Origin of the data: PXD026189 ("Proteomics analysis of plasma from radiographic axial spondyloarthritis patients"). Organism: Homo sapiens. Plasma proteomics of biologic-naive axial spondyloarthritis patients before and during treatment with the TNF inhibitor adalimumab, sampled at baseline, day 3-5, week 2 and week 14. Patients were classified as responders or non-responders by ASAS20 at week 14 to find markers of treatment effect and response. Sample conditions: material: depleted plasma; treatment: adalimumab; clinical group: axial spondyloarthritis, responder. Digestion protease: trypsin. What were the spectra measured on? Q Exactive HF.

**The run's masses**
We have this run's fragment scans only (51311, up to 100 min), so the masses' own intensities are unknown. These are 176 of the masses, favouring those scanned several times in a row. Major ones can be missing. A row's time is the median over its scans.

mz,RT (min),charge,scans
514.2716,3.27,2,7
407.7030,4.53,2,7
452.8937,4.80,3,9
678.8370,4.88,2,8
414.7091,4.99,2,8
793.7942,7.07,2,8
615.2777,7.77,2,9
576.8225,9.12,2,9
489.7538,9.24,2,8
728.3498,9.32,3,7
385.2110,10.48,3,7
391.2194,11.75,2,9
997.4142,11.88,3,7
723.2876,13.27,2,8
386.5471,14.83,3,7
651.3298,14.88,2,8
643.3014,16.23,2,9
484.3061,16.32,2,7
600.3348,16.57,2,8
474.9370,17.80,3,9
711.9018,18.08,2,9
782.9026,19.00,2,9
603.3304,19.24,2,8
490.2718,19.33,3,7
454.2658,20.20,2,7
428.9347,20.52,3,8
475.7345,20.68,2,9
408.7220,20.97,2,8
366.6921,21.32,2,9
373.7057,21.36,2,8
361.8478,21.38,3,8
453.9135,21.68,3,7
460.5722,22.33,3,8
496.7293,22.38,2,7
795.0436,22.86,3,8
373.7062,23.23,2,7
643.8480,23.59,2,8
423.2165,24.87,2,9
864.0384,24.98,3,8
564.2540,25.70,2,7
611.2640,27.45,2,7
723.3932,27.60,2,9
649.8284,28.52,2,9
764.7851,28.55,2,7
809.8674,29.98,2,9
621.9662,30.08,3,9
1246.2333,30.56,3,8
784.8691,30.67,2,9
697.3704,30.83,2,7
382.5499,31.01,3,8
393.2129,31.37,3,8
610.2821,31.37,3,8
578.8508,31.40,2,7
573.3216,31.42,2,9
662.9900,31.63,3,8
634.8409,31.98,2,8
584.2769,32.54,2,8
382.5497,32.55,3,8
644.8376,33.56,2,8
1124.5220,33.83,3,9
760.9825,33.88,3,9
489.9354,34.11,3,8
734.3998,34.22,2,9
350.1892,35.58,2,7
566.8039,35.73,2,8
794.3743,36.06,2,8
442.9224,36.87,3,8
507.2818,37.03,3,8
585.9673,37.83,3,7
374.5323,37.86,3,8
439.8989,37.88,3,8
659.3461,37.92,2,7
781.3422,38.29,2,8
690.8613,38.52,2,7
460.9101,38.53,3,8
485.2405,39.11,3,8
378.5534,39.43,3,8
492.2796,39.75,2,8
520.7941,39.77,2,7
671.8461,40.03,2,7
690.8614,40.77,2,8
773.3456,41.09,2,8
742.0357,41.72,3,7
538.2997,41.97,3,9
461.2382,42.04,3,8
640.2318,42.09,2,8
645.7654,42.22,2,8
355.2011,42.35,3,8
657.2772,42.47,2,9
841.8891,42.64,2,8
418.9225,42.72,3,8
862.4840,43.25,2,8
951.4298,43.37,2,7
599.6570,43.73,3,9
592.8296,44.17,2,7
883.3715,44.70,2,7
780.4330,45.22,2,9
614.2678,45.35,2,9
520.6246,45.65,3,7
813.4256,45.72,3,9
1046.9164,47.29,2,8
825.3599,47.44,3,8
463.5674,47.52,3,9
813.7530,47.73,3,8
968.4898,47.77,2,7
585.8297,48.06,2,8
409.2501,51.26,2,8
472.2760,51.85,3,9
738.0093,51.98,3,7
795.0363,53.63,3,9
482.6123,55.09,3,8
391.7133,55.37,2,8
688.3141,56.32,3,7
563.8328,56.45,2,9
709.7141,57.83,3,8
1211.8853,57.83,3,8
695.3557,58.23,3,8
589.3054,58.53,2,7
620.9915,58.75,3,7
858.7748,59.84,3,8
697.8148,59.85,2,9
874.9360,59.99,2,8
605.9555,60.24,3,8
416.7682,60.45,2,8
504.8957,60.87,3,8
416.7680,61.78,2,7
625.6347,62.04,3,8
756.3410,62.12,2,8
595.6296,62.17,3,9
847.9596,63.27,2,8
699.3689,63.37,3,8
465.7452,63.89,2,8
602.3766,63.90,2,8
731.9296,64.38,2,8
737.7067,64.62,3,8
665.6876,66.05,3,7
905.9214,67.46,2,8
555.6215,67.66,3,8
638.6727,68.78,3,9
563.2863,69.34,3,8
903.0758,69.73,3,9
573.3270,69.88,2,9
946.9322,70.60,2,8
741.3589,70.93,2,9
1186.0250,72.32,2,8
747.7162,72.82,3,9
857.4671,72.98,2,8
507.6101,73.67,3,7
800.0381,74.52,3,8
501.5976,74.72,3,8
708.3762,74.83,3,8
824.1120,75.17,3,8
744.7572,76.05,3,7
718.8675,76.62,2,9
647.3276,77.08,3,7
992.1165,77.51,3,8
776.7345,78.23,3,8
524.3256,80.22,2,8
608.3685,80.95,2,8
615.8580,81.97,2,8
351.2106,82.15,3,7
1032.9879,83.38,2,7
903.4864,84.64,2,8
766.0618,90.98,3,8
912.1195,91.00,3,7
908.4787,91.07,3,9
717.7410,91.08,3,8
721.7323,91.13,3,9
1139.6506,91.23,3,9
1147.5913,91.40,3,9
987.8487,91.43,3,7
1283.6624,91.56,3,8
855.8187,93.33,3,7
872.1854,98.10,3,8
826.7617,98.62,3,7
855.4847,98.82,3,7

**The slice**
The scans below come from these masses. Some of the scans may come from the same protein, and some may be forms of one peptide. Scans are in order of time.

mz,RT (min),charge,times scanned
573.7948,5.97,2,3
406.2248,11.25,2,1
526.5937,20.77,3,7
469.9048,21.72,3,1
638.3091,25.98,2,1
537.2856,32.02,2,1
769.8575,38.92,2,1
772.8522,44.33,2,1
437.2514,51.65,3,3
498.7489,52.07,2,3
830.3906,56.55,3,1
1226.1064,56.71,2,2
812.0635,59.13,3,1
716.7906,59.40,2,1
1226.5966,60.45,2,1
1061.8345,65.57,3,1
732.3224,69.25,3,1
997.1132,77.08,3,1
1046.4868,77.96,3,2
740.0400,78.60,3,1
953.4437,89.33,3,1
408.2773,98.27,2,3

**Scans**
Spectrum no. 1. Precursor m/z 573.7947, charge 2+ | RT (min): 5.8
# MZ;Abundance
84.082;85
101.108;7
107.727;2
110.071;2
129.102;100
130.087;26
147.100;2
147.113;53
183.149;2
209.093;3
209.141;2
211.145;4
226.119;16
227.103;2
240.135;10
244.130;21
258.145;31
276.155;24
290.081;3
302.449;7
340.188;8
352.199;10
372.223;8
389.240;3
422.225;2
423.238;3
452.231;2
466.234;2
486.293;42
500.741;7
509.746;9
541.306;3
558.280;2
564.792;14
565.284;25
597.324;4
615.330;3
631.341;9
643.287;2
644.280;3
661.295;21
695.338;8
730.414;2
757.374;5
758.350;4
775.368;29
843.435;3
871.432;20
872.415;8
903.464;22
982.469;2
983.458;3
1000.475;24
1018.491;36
Peak identities: 84.082 imm. K-NH3; 101.108 a1; 129.102 y1-H2O; 130.087 y1-NH3; 147.113 y1; 183.149 internal PL-CO; 211.145 internal PL; 226.119 b2-H2O; 227.103 b2-NH3; 244.130 b2; 258.145 y2-H2O; 276.155 y2; 290.081 internal C[+57.0215]E; 340.188 internal EPL; 372.223 b3; 389.240 y3; 452.231 y7++; 486.293 y4; 500.741 b8++; 509.746 y8++; 564.792 p-H2O++; 565.284 p-NH3++; 597.324 y5-H2O; 615.330 y5; 643.287 b5-H2O; 644.280 b5-NH3; 661.295 b5; 758.350 b6; 775.368 y6; 843.435 a7; 871.432 b7; 903.464 y7; 982.469 b8-H2O; 983.458 b8-NH3; 1000.475 b8; 1018.491 y8
First choice: KDKC[+57.0215]EPLEK
Conf.: 0.99

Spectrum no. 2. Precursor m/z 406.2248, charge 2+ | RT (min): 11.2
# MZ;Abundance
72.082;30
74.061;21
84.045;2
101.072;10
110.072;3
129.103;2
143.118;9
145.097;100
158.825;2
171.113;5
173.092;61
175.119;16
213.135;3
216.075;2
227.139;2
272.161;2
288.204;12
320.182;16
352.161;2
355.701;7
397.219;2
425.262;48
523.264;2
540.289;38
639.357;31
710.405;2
Peak identities: 72.082 imm. V; 74.061 a1; 110.072 imm. H; 143.118 internal AV-CO; 145.097 a2; 171.113 internal AV; 173.092 b2; 175.119 y1; 272.161 b3; 288.204 y2; 320.182 y5++; 352.161 internal VDH; 355.701 y6++; 397.219 p-H2O++; 425.262 y3; 523.264 y4-NH3; 540.289 y4; 639.357 y5
First choice: TAVDHIR
Conf.: 0.99

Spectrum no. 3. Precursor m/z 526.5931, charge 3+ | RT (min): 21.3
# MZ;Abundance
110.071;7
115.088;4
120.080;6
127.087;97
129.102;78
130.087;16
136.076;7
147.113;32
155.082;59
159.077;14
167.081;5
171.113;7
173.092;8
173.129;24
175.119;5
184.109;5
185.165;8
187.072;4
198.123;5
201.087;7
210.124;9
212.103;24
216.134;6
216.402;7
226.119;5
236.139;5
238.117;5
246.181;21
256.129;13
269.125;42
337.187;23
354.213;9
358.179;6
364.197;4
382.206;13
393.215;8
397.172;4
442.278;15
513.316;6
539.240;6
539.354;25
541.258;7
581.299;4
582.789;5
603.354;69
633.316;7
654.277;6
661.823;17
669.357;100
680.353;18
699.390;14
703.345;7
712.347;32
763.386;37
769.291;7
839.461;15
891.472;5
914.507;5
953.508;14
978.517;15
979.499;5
Peak identities: 127.087 a2; 129.102 y1-H2O; 130.087 y1-NH3; 147.113 y1; 155.082 b2; 159.077 internal TG; 187.072 internal GE; 198.123 internal SK-H2O; 216.134 internal SK; 238.117 b3-H2O; 246.181 y2; 256.129 b3; 358.179 internal PLM[+15.9949]; 393.215 y3; 539.354 y5-CH4SO; 582.789 y10++; 603.354 y5; 633.316 y11++; 661.823 y12++; 680.353 y13-CH4SO++; 699.390 y6-CH4SO; 703.345 y13-H2O++; 712.347 y13++; 763.386 y6; 891.472 y7; 914.507 y8-CH4SO; 978.517 y8
First choice: GPTGTGESKC[+57.0215]PLM[+15.9949]VK
Conf.: 0.99

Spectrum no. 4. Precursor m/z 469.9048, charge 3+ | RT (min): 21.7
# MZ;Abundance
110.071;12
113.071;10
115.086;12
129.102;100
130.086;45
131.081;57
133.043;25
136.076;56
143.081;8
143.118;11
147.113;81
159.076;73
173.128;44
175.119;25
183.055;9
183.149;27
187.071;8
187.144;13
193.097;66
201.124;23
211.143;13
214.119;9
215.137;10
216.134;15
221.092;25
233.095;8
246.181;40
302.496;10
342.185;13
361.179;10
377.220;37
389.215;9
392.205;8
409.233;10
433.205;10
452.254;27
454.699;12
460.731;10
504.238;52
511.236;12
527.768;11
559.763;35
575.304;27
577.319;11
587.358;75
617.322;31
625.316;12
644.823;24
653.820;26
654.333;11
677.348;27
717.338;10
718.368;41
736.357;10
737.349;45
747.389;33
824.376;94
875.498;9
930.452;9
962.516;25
Peak identities: 129.102 y1-H2O; 130.086 y1-NH3; 131.081 a2; 133.043 imm. C(cam); 147.113 y1; 159.076 b2; 246.181 y2; 342.185 internal PLM; 377.220 y3; 587.358 y5; 625.316 y11++; 644.823 y12-H2O++; 653.820 y12++; 747.389 y6; 962.516 y8
First choice: TGTGESKC[+57.0215]PLMVK
Conf.: 0.99

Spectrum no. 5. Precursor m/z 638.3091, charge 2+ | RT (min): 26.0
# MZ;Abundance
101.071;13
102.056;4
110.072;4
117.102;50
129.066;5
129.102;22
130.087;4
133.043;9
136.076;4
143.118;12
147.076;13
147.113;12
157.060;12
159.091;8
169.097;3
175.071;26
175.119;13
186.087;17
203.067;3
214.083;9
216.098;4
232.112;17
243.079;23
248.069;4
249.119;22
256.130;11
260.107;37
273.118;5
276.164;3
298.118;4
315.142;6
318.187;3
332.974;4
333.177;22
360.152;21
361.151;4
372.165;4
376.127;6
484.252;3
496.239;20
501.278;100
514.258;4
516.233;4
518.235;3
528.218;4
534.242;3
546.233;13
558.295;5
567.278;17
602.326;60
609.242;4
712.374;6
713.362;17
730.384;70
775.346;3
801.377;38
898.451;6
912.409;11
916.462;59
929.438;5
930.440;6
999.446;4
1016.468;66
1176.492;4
Peak identities: 101.071 imm. Q; 129.066 internal GA; 147.076 a2; 157.060 b2-H2O; 159.091 imm. W; 175.071 b2; 175.119 y1; 186.087 internal GQ; 214.083 b3-H2O; 256.130 internal TPG; 273.118 internal SGQ; 276.164 y2; 360.152 b4; 372.165 internal GQW; 484.252 y5-NH3; 501.278 y5; 518.235 a5; 528.218 b5-H2O; 546.233 b5; 602.326 y6; 712.374 y7-H2O; 713.362 y7-NH3; 730.384 y7; 898.451 y8-H2O; 916.462 y8
First choice: SSGQWQTPGATR
Conf.: 0.99
Likely co-fragmented peptide: VC[+57.0215]SQYAAYGEK (2+, m/z 638.29): 147.113 y1; 260.107 b2; 333.177 y3; 496.239 y4; 567.278 y5; 801.377 y7; 929.438 y8; 1016.468 y9

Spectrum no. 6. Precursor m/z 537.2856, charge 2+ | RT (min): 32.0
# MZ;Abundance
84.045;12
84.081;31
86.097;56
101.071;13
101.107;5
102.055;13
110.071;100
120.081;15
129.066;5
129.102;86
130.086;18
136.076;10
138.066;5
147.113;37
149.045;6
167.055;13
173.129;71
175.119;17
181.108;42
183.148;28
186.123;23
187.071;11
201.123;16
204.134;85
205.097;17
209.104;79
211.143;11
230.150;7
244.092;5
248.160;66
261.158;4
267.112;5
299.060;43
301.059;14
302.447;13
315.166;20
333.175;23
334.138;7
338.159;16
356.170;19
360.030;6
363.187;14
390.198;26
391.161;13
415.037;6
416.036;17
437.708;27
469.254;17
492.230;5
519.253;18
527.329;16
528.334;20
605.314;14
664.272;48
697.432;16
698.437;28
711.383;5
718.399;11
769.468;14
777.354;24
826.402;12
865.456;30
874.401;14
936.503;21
Peak identities: 84.081 imm. K-NH3; 86.097 imm. L/I; 101.107 imm. K; 110.071 imm. H; 120.081 imm. F; 129.102 y1-H2O; 130.086 y1-NH3; 147.113 y1; 181.108 a2; 209.104 b2; 230.150 y2-H2O; 248.160 y2; 338.159 b3-H2O; 356.170 b3; 363.187 y3; 469.254 b4; 492.230 y4; 605.314 y5; 711.383 b6; 718.399 y6; 826.402 b7; 865.456 y7; 936.503 y8
First choice: HAFILQ[+0.9840]DTK
Conf.: 0.99

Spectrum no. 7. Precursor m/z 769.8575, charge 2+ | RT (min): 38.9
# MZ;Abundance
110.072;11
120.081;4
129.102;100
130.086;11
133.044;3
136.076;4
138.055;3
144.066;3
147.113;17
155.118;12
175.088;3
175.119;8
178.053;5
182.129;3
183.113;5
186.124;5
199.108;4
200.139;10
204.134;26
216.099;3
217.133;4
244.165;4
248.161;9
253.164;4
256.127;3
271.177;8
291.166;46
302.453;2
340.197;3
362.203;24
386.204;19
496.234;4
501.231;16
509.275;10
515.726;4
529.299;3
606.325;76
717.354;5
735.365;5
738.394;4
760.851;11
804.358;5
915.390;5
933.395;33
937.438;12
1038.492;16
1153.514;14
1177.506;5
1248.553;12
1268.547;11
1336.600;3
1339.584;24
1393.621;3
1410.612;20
Peak identities: 120.081 imm. F; 129.102 y1-H2O; 130.086 y1-NH3; 147.113 y1; 182.129 b2-H2O; 183.113 b2-NH3; 186.124 y2-H2O; 200.139 b2; 204.134 y2; 216.099 internal ASG; 253.164 b3-H2O; 271.177 b3; 291.166 y3; 362.203 y4; 386.204 b4; 501.231 b5; 509.275 y5; 515.726 b9++; 606.325 y6; 717.354 y7-H2O; 735.365 y7; 760.851 p-H2O++; 804.358 b7; 915.390 b8-H2O; 933.395 b8; 937.438 y8; 1038.492 y9; 1153.514 y10; 1177.506 b10; 1248.553 b11; 1268.547 y11; 1339.584 y12; 1410.612 y13
First choice: KAADDTW[+15.9949]EPFASGK
Conf.: 0.90

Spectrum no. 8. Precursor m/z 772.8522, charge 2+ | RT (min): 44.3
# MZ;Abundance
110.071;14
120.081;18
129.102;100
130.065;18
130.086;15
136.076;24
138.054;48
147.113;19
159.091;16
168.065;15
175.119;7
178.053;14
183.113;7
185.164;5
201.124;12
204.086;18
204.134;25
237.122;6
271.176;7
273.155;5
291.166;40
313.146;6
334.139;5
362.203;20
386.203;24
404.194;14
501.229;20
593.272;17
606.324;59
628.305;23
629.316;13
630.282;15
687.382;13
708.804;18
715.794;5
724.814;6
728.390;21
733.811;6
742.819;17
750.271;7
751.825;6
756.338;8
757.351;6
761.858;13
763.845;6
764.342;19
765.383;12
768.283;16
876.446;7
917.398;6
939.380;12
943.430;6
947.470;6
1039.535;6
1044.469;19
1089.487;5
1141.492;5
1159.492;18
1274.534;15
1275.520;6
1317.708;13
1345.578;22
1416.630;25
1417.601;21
Against scan 7, this peptide measures about 5.99 Da heavier. The peaks in common include scan 7's b3, b4, b5, y1, y2, y3, y4 and y6. Moved by the same mass: scan 7's b8 to 939.380, y8 to 943.430, y9 to 1044.469, y10 to 1159.492, y11 to 1274.534.
Peak identities: 120.081 imm. F; 129.102 y1-H2O; 130.086 y1-NH3; 147.113 y1; 159.091 imm. W; 183.113 b2-NH3; 204.134 y2; 271.176 b3; 273.155 y3-H2O; 291.166 y3; 362.203 y4; 386.203 b4; 501.229 b5; 606.324 y6; 708.804 y13++; 757.351 y7; 763.845 p-H2O++; 764.342 p-NH3++; 939.380 b8; 943.430 y8; 1044.469 y9; 1141.492 y10-H2O; 1159.492 y10; 1274.534 y11
First choice: KAADDTWEPFASGK plus a sodium ion in place of a proton (+21.982 Da), site not determined
Conf.: 0.90

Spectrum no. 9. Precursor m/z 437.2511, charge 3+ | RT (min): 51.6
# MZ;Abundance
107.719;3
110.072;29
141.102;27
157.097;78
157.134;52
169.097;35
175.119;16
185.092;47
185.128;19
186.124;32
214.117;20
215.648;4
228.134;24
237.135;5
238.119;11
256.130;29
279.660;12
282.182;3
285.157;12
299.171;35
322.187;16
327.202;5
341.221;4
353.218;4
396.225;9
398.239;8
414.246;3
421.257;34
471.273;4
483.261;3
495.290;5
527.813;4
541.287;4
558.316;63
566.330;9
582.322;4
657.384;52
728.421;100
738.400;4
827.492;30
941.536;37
Peak identities: 110.072 imm. H; 141.102 internal PA-CO; 157.097 a2; 157.134 internal AI-CO; 169.097 internal PA; 175.119 y1; 185.092 b2; 185.128 internal AI; 186.124 internal NV-CO; 214.117 internal NV; 228.134 a3; 237.135 internal VH; 238.119 b3-H2O; 256.130 b3; 279.660 y4++; 282.182 internal PAI; 285.157 internal NVA; 299.171 internal AIN; 322.187 y2; 327.202 internal INV; 396.225 internal PAIN; 398.239 internal AINV; 414.246 y7++; 421.257 y3; 471.273 y8++; 483.261 b5; 495.290 internal PAINV; 527.813 y9++; 541.287 y4-NH3; 558.316 y4; 566.330 internal PAINVA; 582.322 b6; 657.384 y5; 728.421 y6; 827.492 y7; 941.536 y8
First choice: SPAINVAVHVFR
Conf.: 0.99

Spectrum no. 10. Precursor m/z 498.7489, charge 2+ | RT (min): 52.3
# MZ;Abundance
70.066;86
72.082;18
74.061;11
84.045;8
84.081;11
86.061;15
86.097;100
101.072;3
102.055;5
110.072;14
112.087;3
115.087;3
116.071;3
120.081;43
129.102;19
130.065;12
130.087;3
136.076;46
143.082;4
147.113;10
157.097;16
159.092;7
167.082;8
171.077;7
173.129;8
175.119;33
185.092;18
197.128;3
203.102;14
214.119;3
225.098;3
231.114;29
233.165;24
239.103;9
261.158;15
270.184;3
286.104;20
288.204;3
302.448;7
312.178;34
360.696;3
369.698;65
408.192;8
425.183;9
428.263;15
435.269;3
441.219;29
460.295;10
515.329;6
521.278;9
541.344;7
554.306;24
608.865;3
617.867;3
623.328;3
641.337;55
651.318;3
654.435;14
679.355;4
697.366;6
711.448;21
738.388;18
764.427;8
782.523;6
Peak identities: 70.066 imm. P; 84.045 a1; 86.097 imm. L/I; 101.072 imm. Q; 102.055 imm. E; 110.072 imm. H; 112.087 imm. R-NH3; 120.081 imm. F; 157.097 internal PS-CO; 167.082 internal PS-H2O; 175.119 y1; 185.092 internal PS; 231.114 a2; 312.178 y2; 360.696 y6-H2O++; 369.698 y6++; 425.183 b4-H2O; 441.219 y3; 554.306 y4; 623.328 y5-H2O; 641.337 y5; 738.388 y6
First choice: [-17.0265]-QFPSLEHR
Conf.: 0.99

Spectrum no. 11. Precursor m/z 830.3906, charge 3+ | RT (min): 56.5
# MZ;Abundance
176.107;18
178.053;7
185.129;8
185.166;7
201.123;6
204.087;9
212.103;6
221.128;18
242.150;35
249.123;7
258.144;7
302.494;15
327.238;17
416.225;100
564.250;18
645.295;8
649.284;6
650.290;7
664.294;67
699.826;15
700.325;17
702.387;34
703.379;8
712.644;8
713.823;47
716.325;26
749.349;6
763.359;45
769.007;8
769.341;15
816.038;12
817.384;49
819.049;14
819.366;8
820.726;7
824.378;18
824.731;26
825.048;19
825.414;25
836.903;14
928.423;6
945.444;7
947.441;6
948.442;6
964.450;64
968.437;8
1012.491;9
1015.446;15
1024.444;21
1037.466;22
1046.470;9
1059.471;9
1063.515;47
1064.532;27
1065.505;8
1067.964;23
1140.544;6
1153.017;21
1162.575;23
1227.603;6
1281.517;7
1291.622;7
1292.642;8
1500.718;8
Peak identities: 185.129 b2; 201.123 internal IS; 221.128 internal FT-CO; 242.150 b3; 249.123 internal FT; 258.144 internal GIS; 416.225 y4; 564.250 b10++; 645.295 y6; 664.294 b12++; 713.823 b13++; 716.325 y7; 763.359 b14++; 817.384 y8; 824.378 p-H2O+++; 824.731 p-NH3+++; 836.903 b15++; 964.450 y9; 1015.446 y18-H2O++; 1024.444 y18++; 1037.466 b19++; 1046.470 y10-NH3; 1059.471 y19-NH3++; 1063.515 y10; 1067.964 y19++; 1153.017 y21++; 1162.575 y11; 1291.622 y12
First choice: ALGISPFHEHAEVVFTANDSGPR with a potassium ion in place of a proton (+37.956 Da) (unlocalised)
Conf.: 0.90

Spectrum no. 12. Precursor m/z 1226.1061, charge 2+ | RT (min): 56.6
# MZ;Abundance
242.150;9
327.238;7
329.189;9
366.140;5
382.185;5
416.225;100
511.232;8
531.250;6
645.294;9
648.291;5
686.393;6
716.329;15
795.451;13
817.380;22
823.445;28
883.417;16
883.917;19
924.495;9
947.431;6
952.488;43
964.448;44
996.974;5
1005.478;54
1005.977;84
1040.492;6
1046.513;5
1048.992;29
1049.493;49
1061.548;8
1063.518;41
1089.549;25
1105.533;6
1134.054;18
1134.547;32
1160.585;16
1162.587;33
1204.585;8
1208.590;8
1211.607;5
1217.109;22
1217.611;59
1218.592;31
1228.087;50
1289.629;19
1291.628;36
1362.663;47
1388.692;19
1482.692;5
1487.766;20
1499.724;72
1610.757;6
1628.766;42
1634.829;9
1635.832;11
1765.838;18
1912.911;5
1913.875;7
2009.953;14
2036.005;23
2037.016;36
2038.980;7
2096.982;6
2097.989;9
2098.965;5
Against scan 11, this peptide measures about 37.95 Da lighter. Shared peaks include scan 11's y4, y6, y7, y8, y9, y10, y11 and y12. Moved by the same mass, divided by the ion's charge: scan 11's y18++ to 1005.478, y19++ to 1048.992, y21++ to 1134.054.
Peak identities: 242.150 b3; 382.185 internal PFH; 416.225 y4; 511.232 internal PFHE; 531.250 y5; 645.294 y6; 648.291 internal PFHEH; 686.393 b7; 716.329 y7; 795.451 a8; 817.380 y8; 823.445 b8; 883.417 y16++; 883.917 y16++ isotope; 924.495 a9; 947.431 y9-NH3; 952.488 b9; 964.448 y9; 996.974 y18-NH3++; 1005.478 y18++; 1005.977 y18++ isotope; 1048.992 y19++; 1049.493 y19++ isotope; 1061.548 a10; 1063.518 y10; 1089.549 b10; 1105.533 y20++; 1134.054 y21++; 1134.547 y21++ isotope; 1160.585 b11; 1162.587 y11; 1217.109 p-H2O++; 1217.611 p-H2O++ isotope; 1289.629 b12; 1291.628 y12; 1362.663 y13; 1388.692 b13; 1482.692 y14-NH3; 1487.766 b14; 1499.724 y14; 1610.757 y15-H2O; 1628.766 y15; 1634.829 b15; 1635.832 b15 isotope; 1765.838 y16; 1912.911 y17; 2009.953 y18; 2036.005 b19; 2037.016 b19 isotope; 2096.982 y19; 2097.989 y19 isotope
First choice: ALGISPFHEHAEVVFTANDSGPR
Conf.: 0.99

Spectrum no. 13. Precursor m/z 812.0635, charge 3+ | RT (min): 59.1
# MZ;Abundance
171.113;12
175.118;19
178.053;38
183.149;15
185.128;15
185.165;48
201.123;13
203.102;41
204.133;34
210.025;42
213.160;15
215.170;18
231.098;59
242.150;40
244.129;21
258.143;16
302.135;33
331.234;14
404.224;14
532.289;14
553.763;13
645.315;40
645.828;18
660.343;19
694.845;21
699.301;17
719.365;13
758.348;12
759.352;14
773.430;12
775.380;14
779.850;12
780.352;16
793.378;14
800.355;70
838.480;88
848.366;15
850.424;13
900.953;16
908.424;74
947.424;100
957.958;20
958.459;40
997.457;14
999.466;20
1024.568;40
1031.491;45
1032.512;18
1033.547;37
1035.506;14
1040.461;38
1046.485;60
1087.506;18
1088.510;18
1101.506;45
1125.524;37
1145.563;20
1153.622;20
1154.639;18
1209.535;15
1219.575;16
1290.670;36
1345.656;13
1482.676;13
Against scan 12, this peptide measures about 17.03 Da lighter. Recurring here: scan 12's b3. Shifted by that mass: that scan's y7 to 699.301, y8 to 800.355, y9 to 947.424, y10 to 1046.485, y11 to 1145.563.
Peak identities: 175.118 y1; 185.128 b2; 242.150 b3; 258.143 internal GIS; 645.315 b12++; 694.845 b13++; 699.301 y7; 800.355 y8; 947.424 y9; 1031.491 y19-H2O++; 1040.461 y19++; 1046.485 y10; 1088.510 y20-NH3++; 1125.524 y21++; 1145.563 y11; 1345.656 y13; 1482.676 y14
First choice: ALGISPFHEHAEVVFTAN[-17.0265]DSGPR
Conf.: 0.65
Competing matches: other 0.35

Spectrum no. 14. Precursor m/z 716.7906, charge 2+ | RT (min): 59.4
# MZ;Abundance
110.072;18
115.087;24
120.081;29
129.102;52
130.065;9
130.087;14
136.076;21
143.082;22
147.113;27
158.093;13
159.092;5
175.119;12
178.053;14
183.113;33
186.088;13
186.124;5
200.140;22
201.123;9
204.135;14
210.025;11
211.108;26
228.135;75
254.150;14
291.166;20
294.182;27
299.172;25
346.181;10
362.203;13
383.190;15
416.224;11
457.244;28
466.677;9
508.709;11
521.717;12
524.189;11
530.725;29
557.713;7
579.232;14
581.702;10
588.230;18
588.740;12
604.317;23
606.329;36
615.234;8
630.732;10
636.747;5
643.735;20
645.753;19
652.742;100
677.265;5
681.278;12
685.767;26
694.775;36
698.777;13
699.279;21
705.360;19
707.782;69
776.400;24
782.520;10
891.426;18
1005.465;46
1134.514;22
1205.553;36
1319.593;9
Compared with scan 7, this peptide measures about 106.13 Da lighter. Shared peaks include scan 7's y1, y2, y3, y4 and y6.
Peak identities: 115.087 a2; 120.081 imm. F; 129.102 y1-H2O; 130.087 y1-NH3; 143.082 b2; 147.113 y1; 159.092 imm. W; 186.124 y2-H2O; 204.135 y2; 291.166 y3; 362.203 y4; 521.717 y9-H2O++; 530.725 y9++; 579.232 y10-H2O++; 606.329 y6; 636.747 y11-H2O++; 645.753 y11++; 681.278 y12++; 707.782 p-H2O++
First choice: AADDTWEPFASGK with a calcium ion in place of two protons (+37.947 Da); the site is not settled
Conf.: 0.90

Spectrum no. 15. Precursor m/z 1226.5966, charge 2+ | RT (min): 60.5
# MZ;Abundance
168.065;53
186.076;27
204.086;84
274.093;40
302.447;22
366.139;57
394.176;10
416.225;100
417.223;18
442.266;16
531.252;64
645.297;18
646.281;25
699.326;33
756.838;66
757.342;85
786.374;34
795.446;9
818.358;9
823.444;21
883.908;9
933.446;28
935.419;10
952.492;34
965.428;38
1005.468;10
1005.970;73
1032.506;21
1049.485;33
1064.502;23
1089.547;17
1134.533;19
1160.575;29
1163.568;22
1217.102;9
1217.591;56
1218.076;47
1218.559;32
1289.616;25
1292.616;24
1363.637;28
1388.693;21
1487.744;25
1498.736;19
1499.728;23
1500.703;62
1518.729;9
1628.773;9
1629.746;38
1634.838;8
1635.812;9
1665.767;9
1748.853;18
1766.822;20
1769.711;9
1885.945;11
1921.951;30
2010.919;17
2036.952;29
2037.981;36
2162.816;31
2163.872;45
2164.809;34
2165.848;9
Relative to scan 12, this peptide measures about 0.98 Da heavier. Shared peaks include scan 12's b10, b11, b12, b13, b14, b15, y4 and y5. Moved by the same mass: scan 12's b19 to 2036.952, y6 to 646.281, y8 to 818.358, y9 to 965.428, y10 to 1064.502.
Peak identities: 416.225 y4; 442.266 b5; 531.252 y5; 646.281 y6; 795.446 a8; 818.358 y8; 823.444 b8; 883.908 y16++; 952.492 b9; 965.428 y9; 1005.970 y18++; 1049.485 y19++; 1064.502 y10; 1089.547 b10; 1134.533 y21++; 1160.575 b11; 1163.568 y11; 1217.591 p-H2O++; 1218.076 p-NH3++; 1289.616 b12; 1292.616 y12; 1363.637 y13; 1388.693 b13; 1487.744 b14; 1500.703 y14; 1629.746 y15; 1634.838 b15; 1766.822 y16; 1921.951 b18; 2010.919 y18; 2036.952 b19
First choice: ALGISPFHEHAEVVFTAN[+0.9840]DSGPR
Conf.: 0.98

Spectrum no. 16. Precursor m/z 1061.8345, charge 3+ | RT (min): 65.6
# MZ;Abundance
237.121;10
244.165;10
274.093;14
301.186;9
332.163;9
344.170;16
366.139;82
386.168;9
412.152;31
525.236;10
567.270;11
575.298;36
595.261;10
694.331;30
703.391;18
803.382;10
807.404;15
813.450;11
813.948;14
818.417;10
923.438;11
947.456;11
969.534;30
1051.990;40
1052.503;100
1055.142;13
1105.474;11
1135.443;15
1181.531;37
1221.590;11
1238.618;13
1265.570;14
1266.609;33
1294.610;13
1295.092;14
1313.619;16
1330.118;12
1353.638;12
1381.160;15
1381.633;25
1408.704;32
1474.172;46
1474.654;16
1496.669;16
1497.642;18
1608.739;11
Peak identities: 237.121 a2; 332.163 internal M[+15.9949]LA; 412.152 b3; 525.236 b4; 575.298 y5; 703.391 y6; 818.417 y7; 1052.503 y9; 1221.590 y11-NH3; 1238.618 y11; 1294.610 y22++; 1330.118 y23++; 1408.704 y13
First choice: TYM[+15.9949]LAFDVNDEKNW[+31.9898]GLSVYADKPETTK
Conf.: 0.35
Competing matches: other 0.65

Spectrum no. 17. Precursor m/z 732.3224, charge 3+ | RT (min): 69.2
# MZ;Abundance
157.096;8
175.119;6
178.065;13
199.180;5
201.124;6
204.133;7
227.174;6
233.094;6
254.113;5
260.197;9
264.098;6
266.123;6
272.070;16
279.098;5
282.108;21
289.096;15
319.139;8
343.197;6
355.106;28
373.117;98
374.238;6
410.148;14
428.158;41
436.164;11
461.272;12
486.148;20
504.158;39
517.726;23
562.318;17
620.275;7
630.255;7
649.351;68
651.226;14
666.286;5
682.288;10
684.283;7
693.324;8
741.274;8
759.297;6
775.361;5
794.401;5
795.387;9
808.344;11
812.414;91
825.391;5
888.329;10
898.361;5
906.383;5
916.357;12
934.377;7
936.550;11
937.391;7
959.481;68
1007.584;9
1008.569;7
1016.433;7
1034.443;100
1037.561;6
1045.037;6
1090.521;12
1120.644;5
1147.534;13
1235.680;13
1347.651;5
Peak identities: 204.133 y2; 272.070 b2-NH3; 289.096 b2; 436.164 b3; 666.286 y13-NH3++; 684.283 b5; 934.377 y9-NH3; 1016.433 b18-NH3++
First choice: C[+57.0215]QFFTYTPAQASC[+57.0215]N[+0.9840]EGKGK
Conf.: 0.30
Competing matches: C[+57.0215]QFFTYTPAQ[+0.9840]ASC[+57.0215]NEGKGK 0.10; other 0.60

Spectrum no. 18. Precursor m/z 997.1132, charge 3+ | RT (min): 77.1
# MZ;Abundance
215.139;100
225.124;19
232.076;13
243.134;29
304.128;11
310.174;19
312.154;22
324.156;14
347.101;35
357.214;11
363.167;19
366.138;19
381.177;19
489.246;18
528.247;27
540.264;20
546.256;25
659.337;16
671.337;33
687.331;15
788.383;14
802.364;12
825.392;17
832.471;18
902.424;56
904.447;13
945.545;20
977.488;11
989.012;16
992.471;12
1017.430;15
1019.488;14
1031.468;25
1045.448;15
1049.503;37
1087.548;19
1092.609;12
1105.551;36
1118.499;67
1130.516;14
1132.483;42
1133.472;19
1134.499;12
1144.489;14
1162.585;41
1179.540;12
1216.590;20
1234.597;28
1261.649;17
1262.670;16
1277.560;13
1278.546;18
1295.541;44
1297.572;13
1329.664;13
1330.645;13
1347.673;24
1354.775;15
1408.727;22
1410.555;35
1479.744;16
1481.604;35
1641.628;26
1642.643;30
Peak identities: 215.139 a2; 225.124 b2-H2O; 243.134 b2; 310.174 y2; 312.154 b3-H2O; 347.101 internal C[+57.0215]AD; 363.167 internal NTF; 540.264 y4; 546.256 b5-H2O; 659.337 b6-H2O; 687.331 y5; 788.383 y6; 902.424 y7; 1031.468 y8; 1118.499 y9; 1278.546 y21-NH3++
First choice: ELSSFIQ[+0.9840]KGQ[+0.9840]ELC[+57.0215]ADYSENTFTEYK
Conf.: 0.40
Competing matches: ELSSFIQKGQ[+0.9840]ELC[+57.0215]ADYSENTFTEYK picked at isotope +1 0.20; ELSSFIQ[+0.9840]KGQELC[+57.0215]ADYSENTFTEYK picked at isotope +1 0.20; other 0.20

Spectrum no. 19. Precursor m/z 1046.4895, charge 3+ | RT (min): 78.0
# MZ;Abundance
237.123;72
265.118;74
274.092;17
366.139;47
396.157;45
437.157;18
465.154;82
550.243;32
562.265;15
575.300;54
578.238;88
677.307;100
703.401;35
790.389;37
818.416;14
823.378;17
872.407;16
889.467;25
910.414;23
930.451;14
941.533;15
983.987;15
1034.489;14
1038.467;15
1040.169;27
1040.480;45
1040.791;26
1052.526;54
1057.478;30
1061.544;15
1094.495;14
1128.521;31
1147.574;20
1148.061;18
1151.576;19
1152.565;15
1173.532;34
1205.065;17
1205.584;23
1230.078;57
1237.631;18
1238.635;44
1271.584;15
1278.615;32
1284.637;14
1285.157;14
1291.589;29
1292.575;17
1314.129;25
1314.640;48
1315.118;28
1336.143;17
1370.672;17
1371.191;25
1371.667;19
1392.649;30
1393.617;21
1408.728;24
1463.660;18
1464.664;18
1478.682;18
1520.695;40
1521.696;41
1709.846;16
Peak identities: 237.123 a2; 265.118 b2; 396.157 b3; 562.265 b5-H2O; 575.300 y5; 703.401 y6; 818.416 y7; 889.467 y8; 983.987 y17++; 1034.489 b18-NH3++; 1038.467 b9-NH3; 1040.169 p-H2O+++; 1040.480 p-NH3+++; 1052.526 y9; 1148.061 y20++; 1151.576 y10; 1205.584 y21++; 1238.635 y11; 1314.640 y23++; 1371.191 y24++; 1408.728 y13; 1709.846 y15
First choice: TYMLAFDVNDEKN[+0.9840]WGLSVYADKPETTK picked at isotope +1
Conf.: 0.35
Competing matches: TYMLAFDVN[+0.9840]DEKN[+0.9840]WGLSVYADKPETTK 0.20; other 0.45

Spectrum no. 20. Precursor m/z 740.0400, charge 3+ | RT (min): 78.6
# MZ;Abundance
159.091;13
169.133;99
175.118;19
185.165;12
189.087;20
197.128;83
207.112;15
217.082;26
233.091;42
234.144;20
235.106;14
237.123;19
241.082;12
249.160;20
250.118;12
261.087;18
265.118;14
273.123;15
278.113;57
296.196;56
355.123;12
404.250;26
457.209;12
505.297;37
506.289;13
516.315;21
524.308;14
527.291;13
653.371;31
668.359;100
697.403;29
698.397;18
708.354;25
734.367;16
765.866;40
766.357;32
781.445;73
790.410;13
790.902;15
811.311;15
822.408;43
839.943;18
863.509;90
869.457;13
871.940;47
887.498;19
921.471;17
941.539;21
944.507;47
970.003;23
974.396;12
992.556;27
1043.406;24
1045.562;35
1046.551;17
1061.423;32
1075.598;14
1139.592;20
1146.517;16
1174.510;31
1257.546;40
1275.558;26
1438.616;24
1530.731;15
Peak identities: 175.118 y1; 457.209 y4-H2O; 708.354 y13++; 765.866 y14++; 822.408 b15++; 871.940 b16++; 1530.731 y14
First choice: MRQIASDSPHASPKHVDANR picked at isotope +1
Conf.: 0.40
Competing matches: other 0.60

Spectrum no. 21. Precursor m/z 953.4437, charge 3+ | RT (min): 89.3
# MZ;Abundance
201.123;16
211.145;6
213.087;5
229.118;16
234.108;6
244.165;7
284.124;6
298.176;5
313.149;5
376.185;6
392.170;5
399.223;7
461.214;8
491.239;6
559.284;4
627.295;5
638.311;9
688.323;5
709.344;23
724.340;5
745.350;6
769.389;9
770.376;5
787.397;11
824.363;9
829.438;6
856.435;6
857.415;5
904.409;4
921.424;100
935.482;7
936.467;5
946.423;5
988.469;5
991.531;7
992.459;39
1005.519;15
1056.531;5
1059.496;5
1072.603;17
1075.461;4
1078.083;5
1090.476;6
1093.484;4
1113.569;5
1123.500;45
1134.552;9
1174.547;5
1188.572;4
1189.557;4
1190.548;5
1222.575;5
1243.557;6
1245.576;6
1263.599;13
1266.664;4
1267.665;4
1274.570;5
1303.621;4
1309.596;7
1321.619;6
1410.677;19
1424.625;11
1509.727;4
Peak identities: 201.123 a2; 213.087 internal PD; 229.118 b2; 284.124 internal APD; 313.149 internal PNT; 376.185 b3; 392.170 y3; 461.214 y8++; 491.239 y4; 559.284 internal PNTVF; 638.311 y5; 688.323 b6; 709.344 y6; 769.389 b7-H2O; 770.376 b7-NH3; 787.397 b7; 824.363 y7; 921.424 y8; 988.469 b9-NH3; 992.459 y9; 1123.500 y10; 1189.557 b11-H2O; 1190.548 b11-NH3; 1222.575 y11; 1309.596 y12; 1321.619 b12; 1424.625 y13
First choice: DIFPNTVFADSNIDSVMAPDAFVC[+57.0215]GR
Conf.: 0.99

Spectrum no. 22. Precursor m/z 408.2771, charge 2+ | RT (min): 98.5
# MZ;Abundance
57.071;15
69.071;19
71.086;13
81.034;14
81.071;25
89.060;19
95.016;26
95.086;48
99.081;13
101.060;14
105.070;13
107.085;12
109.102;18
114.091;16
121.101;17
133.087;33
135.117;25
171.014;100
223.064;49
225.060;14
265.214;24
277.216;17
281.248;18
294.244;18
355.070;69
Peak identities: nothing assigned
First choice: unknown

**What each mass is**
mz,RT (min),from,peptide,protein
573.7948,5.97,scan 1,KDKC[+57.0215]EPLEK,ORM1 (or a close relative)
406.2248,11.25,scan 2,TAVDHIR,C2
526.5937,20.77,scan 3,GPTGTGESKC[+57.0215]PLM[+15.9949]VK,TTR
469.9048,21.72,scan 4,TGTGESKC[+57.0215]PLMVK,TTR
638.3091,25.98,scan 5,SSGQWQTPGATR,C2
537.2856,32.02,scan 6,HAFILQ[+0.9840]DTK,C2
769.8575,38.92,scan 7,KAADDTW[+15.9949]EPFASGK,TTR
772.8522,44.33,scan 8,KAADDTWEPFASGK + a sodium ion in place of a proton (+21.982 Da) (site open),TTR
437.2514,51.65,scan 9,SPAINVAVHVFR,TTR
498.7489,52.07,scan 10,[-17.0265]-QFPSLEHR,F11
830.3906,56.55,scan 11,ALGISPFHEHAEVVFTANDSGPR with a potassium ion in place of a proton (+37.956 Da) (unlocalised),TTR
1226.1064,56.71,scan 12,ALGISPFHEHAEVVFTANDSGPR,TTR
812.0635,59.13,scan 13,ALGISPFHEHAEVVFTAN[-17.0265]DSGPR (uncertain),"TTR, if the peptide is right"
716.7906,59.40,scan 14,AADDTWEPFASGK + a calcium ion in place of two protons (+37.947 Da) (site open),TTR
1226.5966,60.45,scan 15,ALGISPFHEHAEVVFTAN[+0.9840]DSGPR,TTR
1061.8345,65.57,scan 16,TYM[+15.9949]LAFDVNDEKNW[+31.9898]GLSVYADKPETTK (only a guess),"ORM1, if the peptide is right"
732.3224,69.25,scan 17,C[+57.0215]QFFTYTPAQASC[+57.0215]N[+0.9840]EGKGK (only a guess),"F11, if the peptide is right"
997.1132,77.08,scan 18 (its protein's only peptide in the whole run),ELSSFIQ[+0.9840]KGQ[+0.9840]ELC[+57.0215]ADYSENTFTEYK (only a guess),"GC of Bos taurus, a contaminant, if the peptide is right (rests on one peptide)"
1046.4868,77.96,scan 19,TYMLAFDVNDEKN[+0.9840]WGLSVYADKPETTK picked at isotope +1 (only a guess),"ORM1, if the peptide is right"
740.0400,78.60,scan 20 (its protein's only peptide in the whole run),MRQIASDSPHASPKHVDANR picked at isotope +1 (only a guess),"TANC2, if the peptide is right (rests on one peptide)"
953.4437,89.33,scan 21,DIFPNTVFADSNIDSVMAPDAFVC[+57.0215]GR,F11
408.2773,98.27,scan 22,unknown,-

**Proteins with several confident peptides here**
- Scans 2, 5 and 6: 3 peptides of Complement C2 (C2, P06681). These scans cover residues 66-77, 387-393 and 435-443 of its 752 residues.
- Scans 3, 4, 7, 8, 9, 11, 12, 14 and 15: 6 peptides of Transthyretin (TTR, P02766). These scans cover residues 21-35, 43-68 and 101-123 of its 147 residues. Scan 13 may belong here too.
- Scans 10 and 21: 2 peptides of Coagulation factor XI (F11, P03951). These scans cover residues 155-162 and 203-228 of its 625 residues. Scan 17 may belong here too.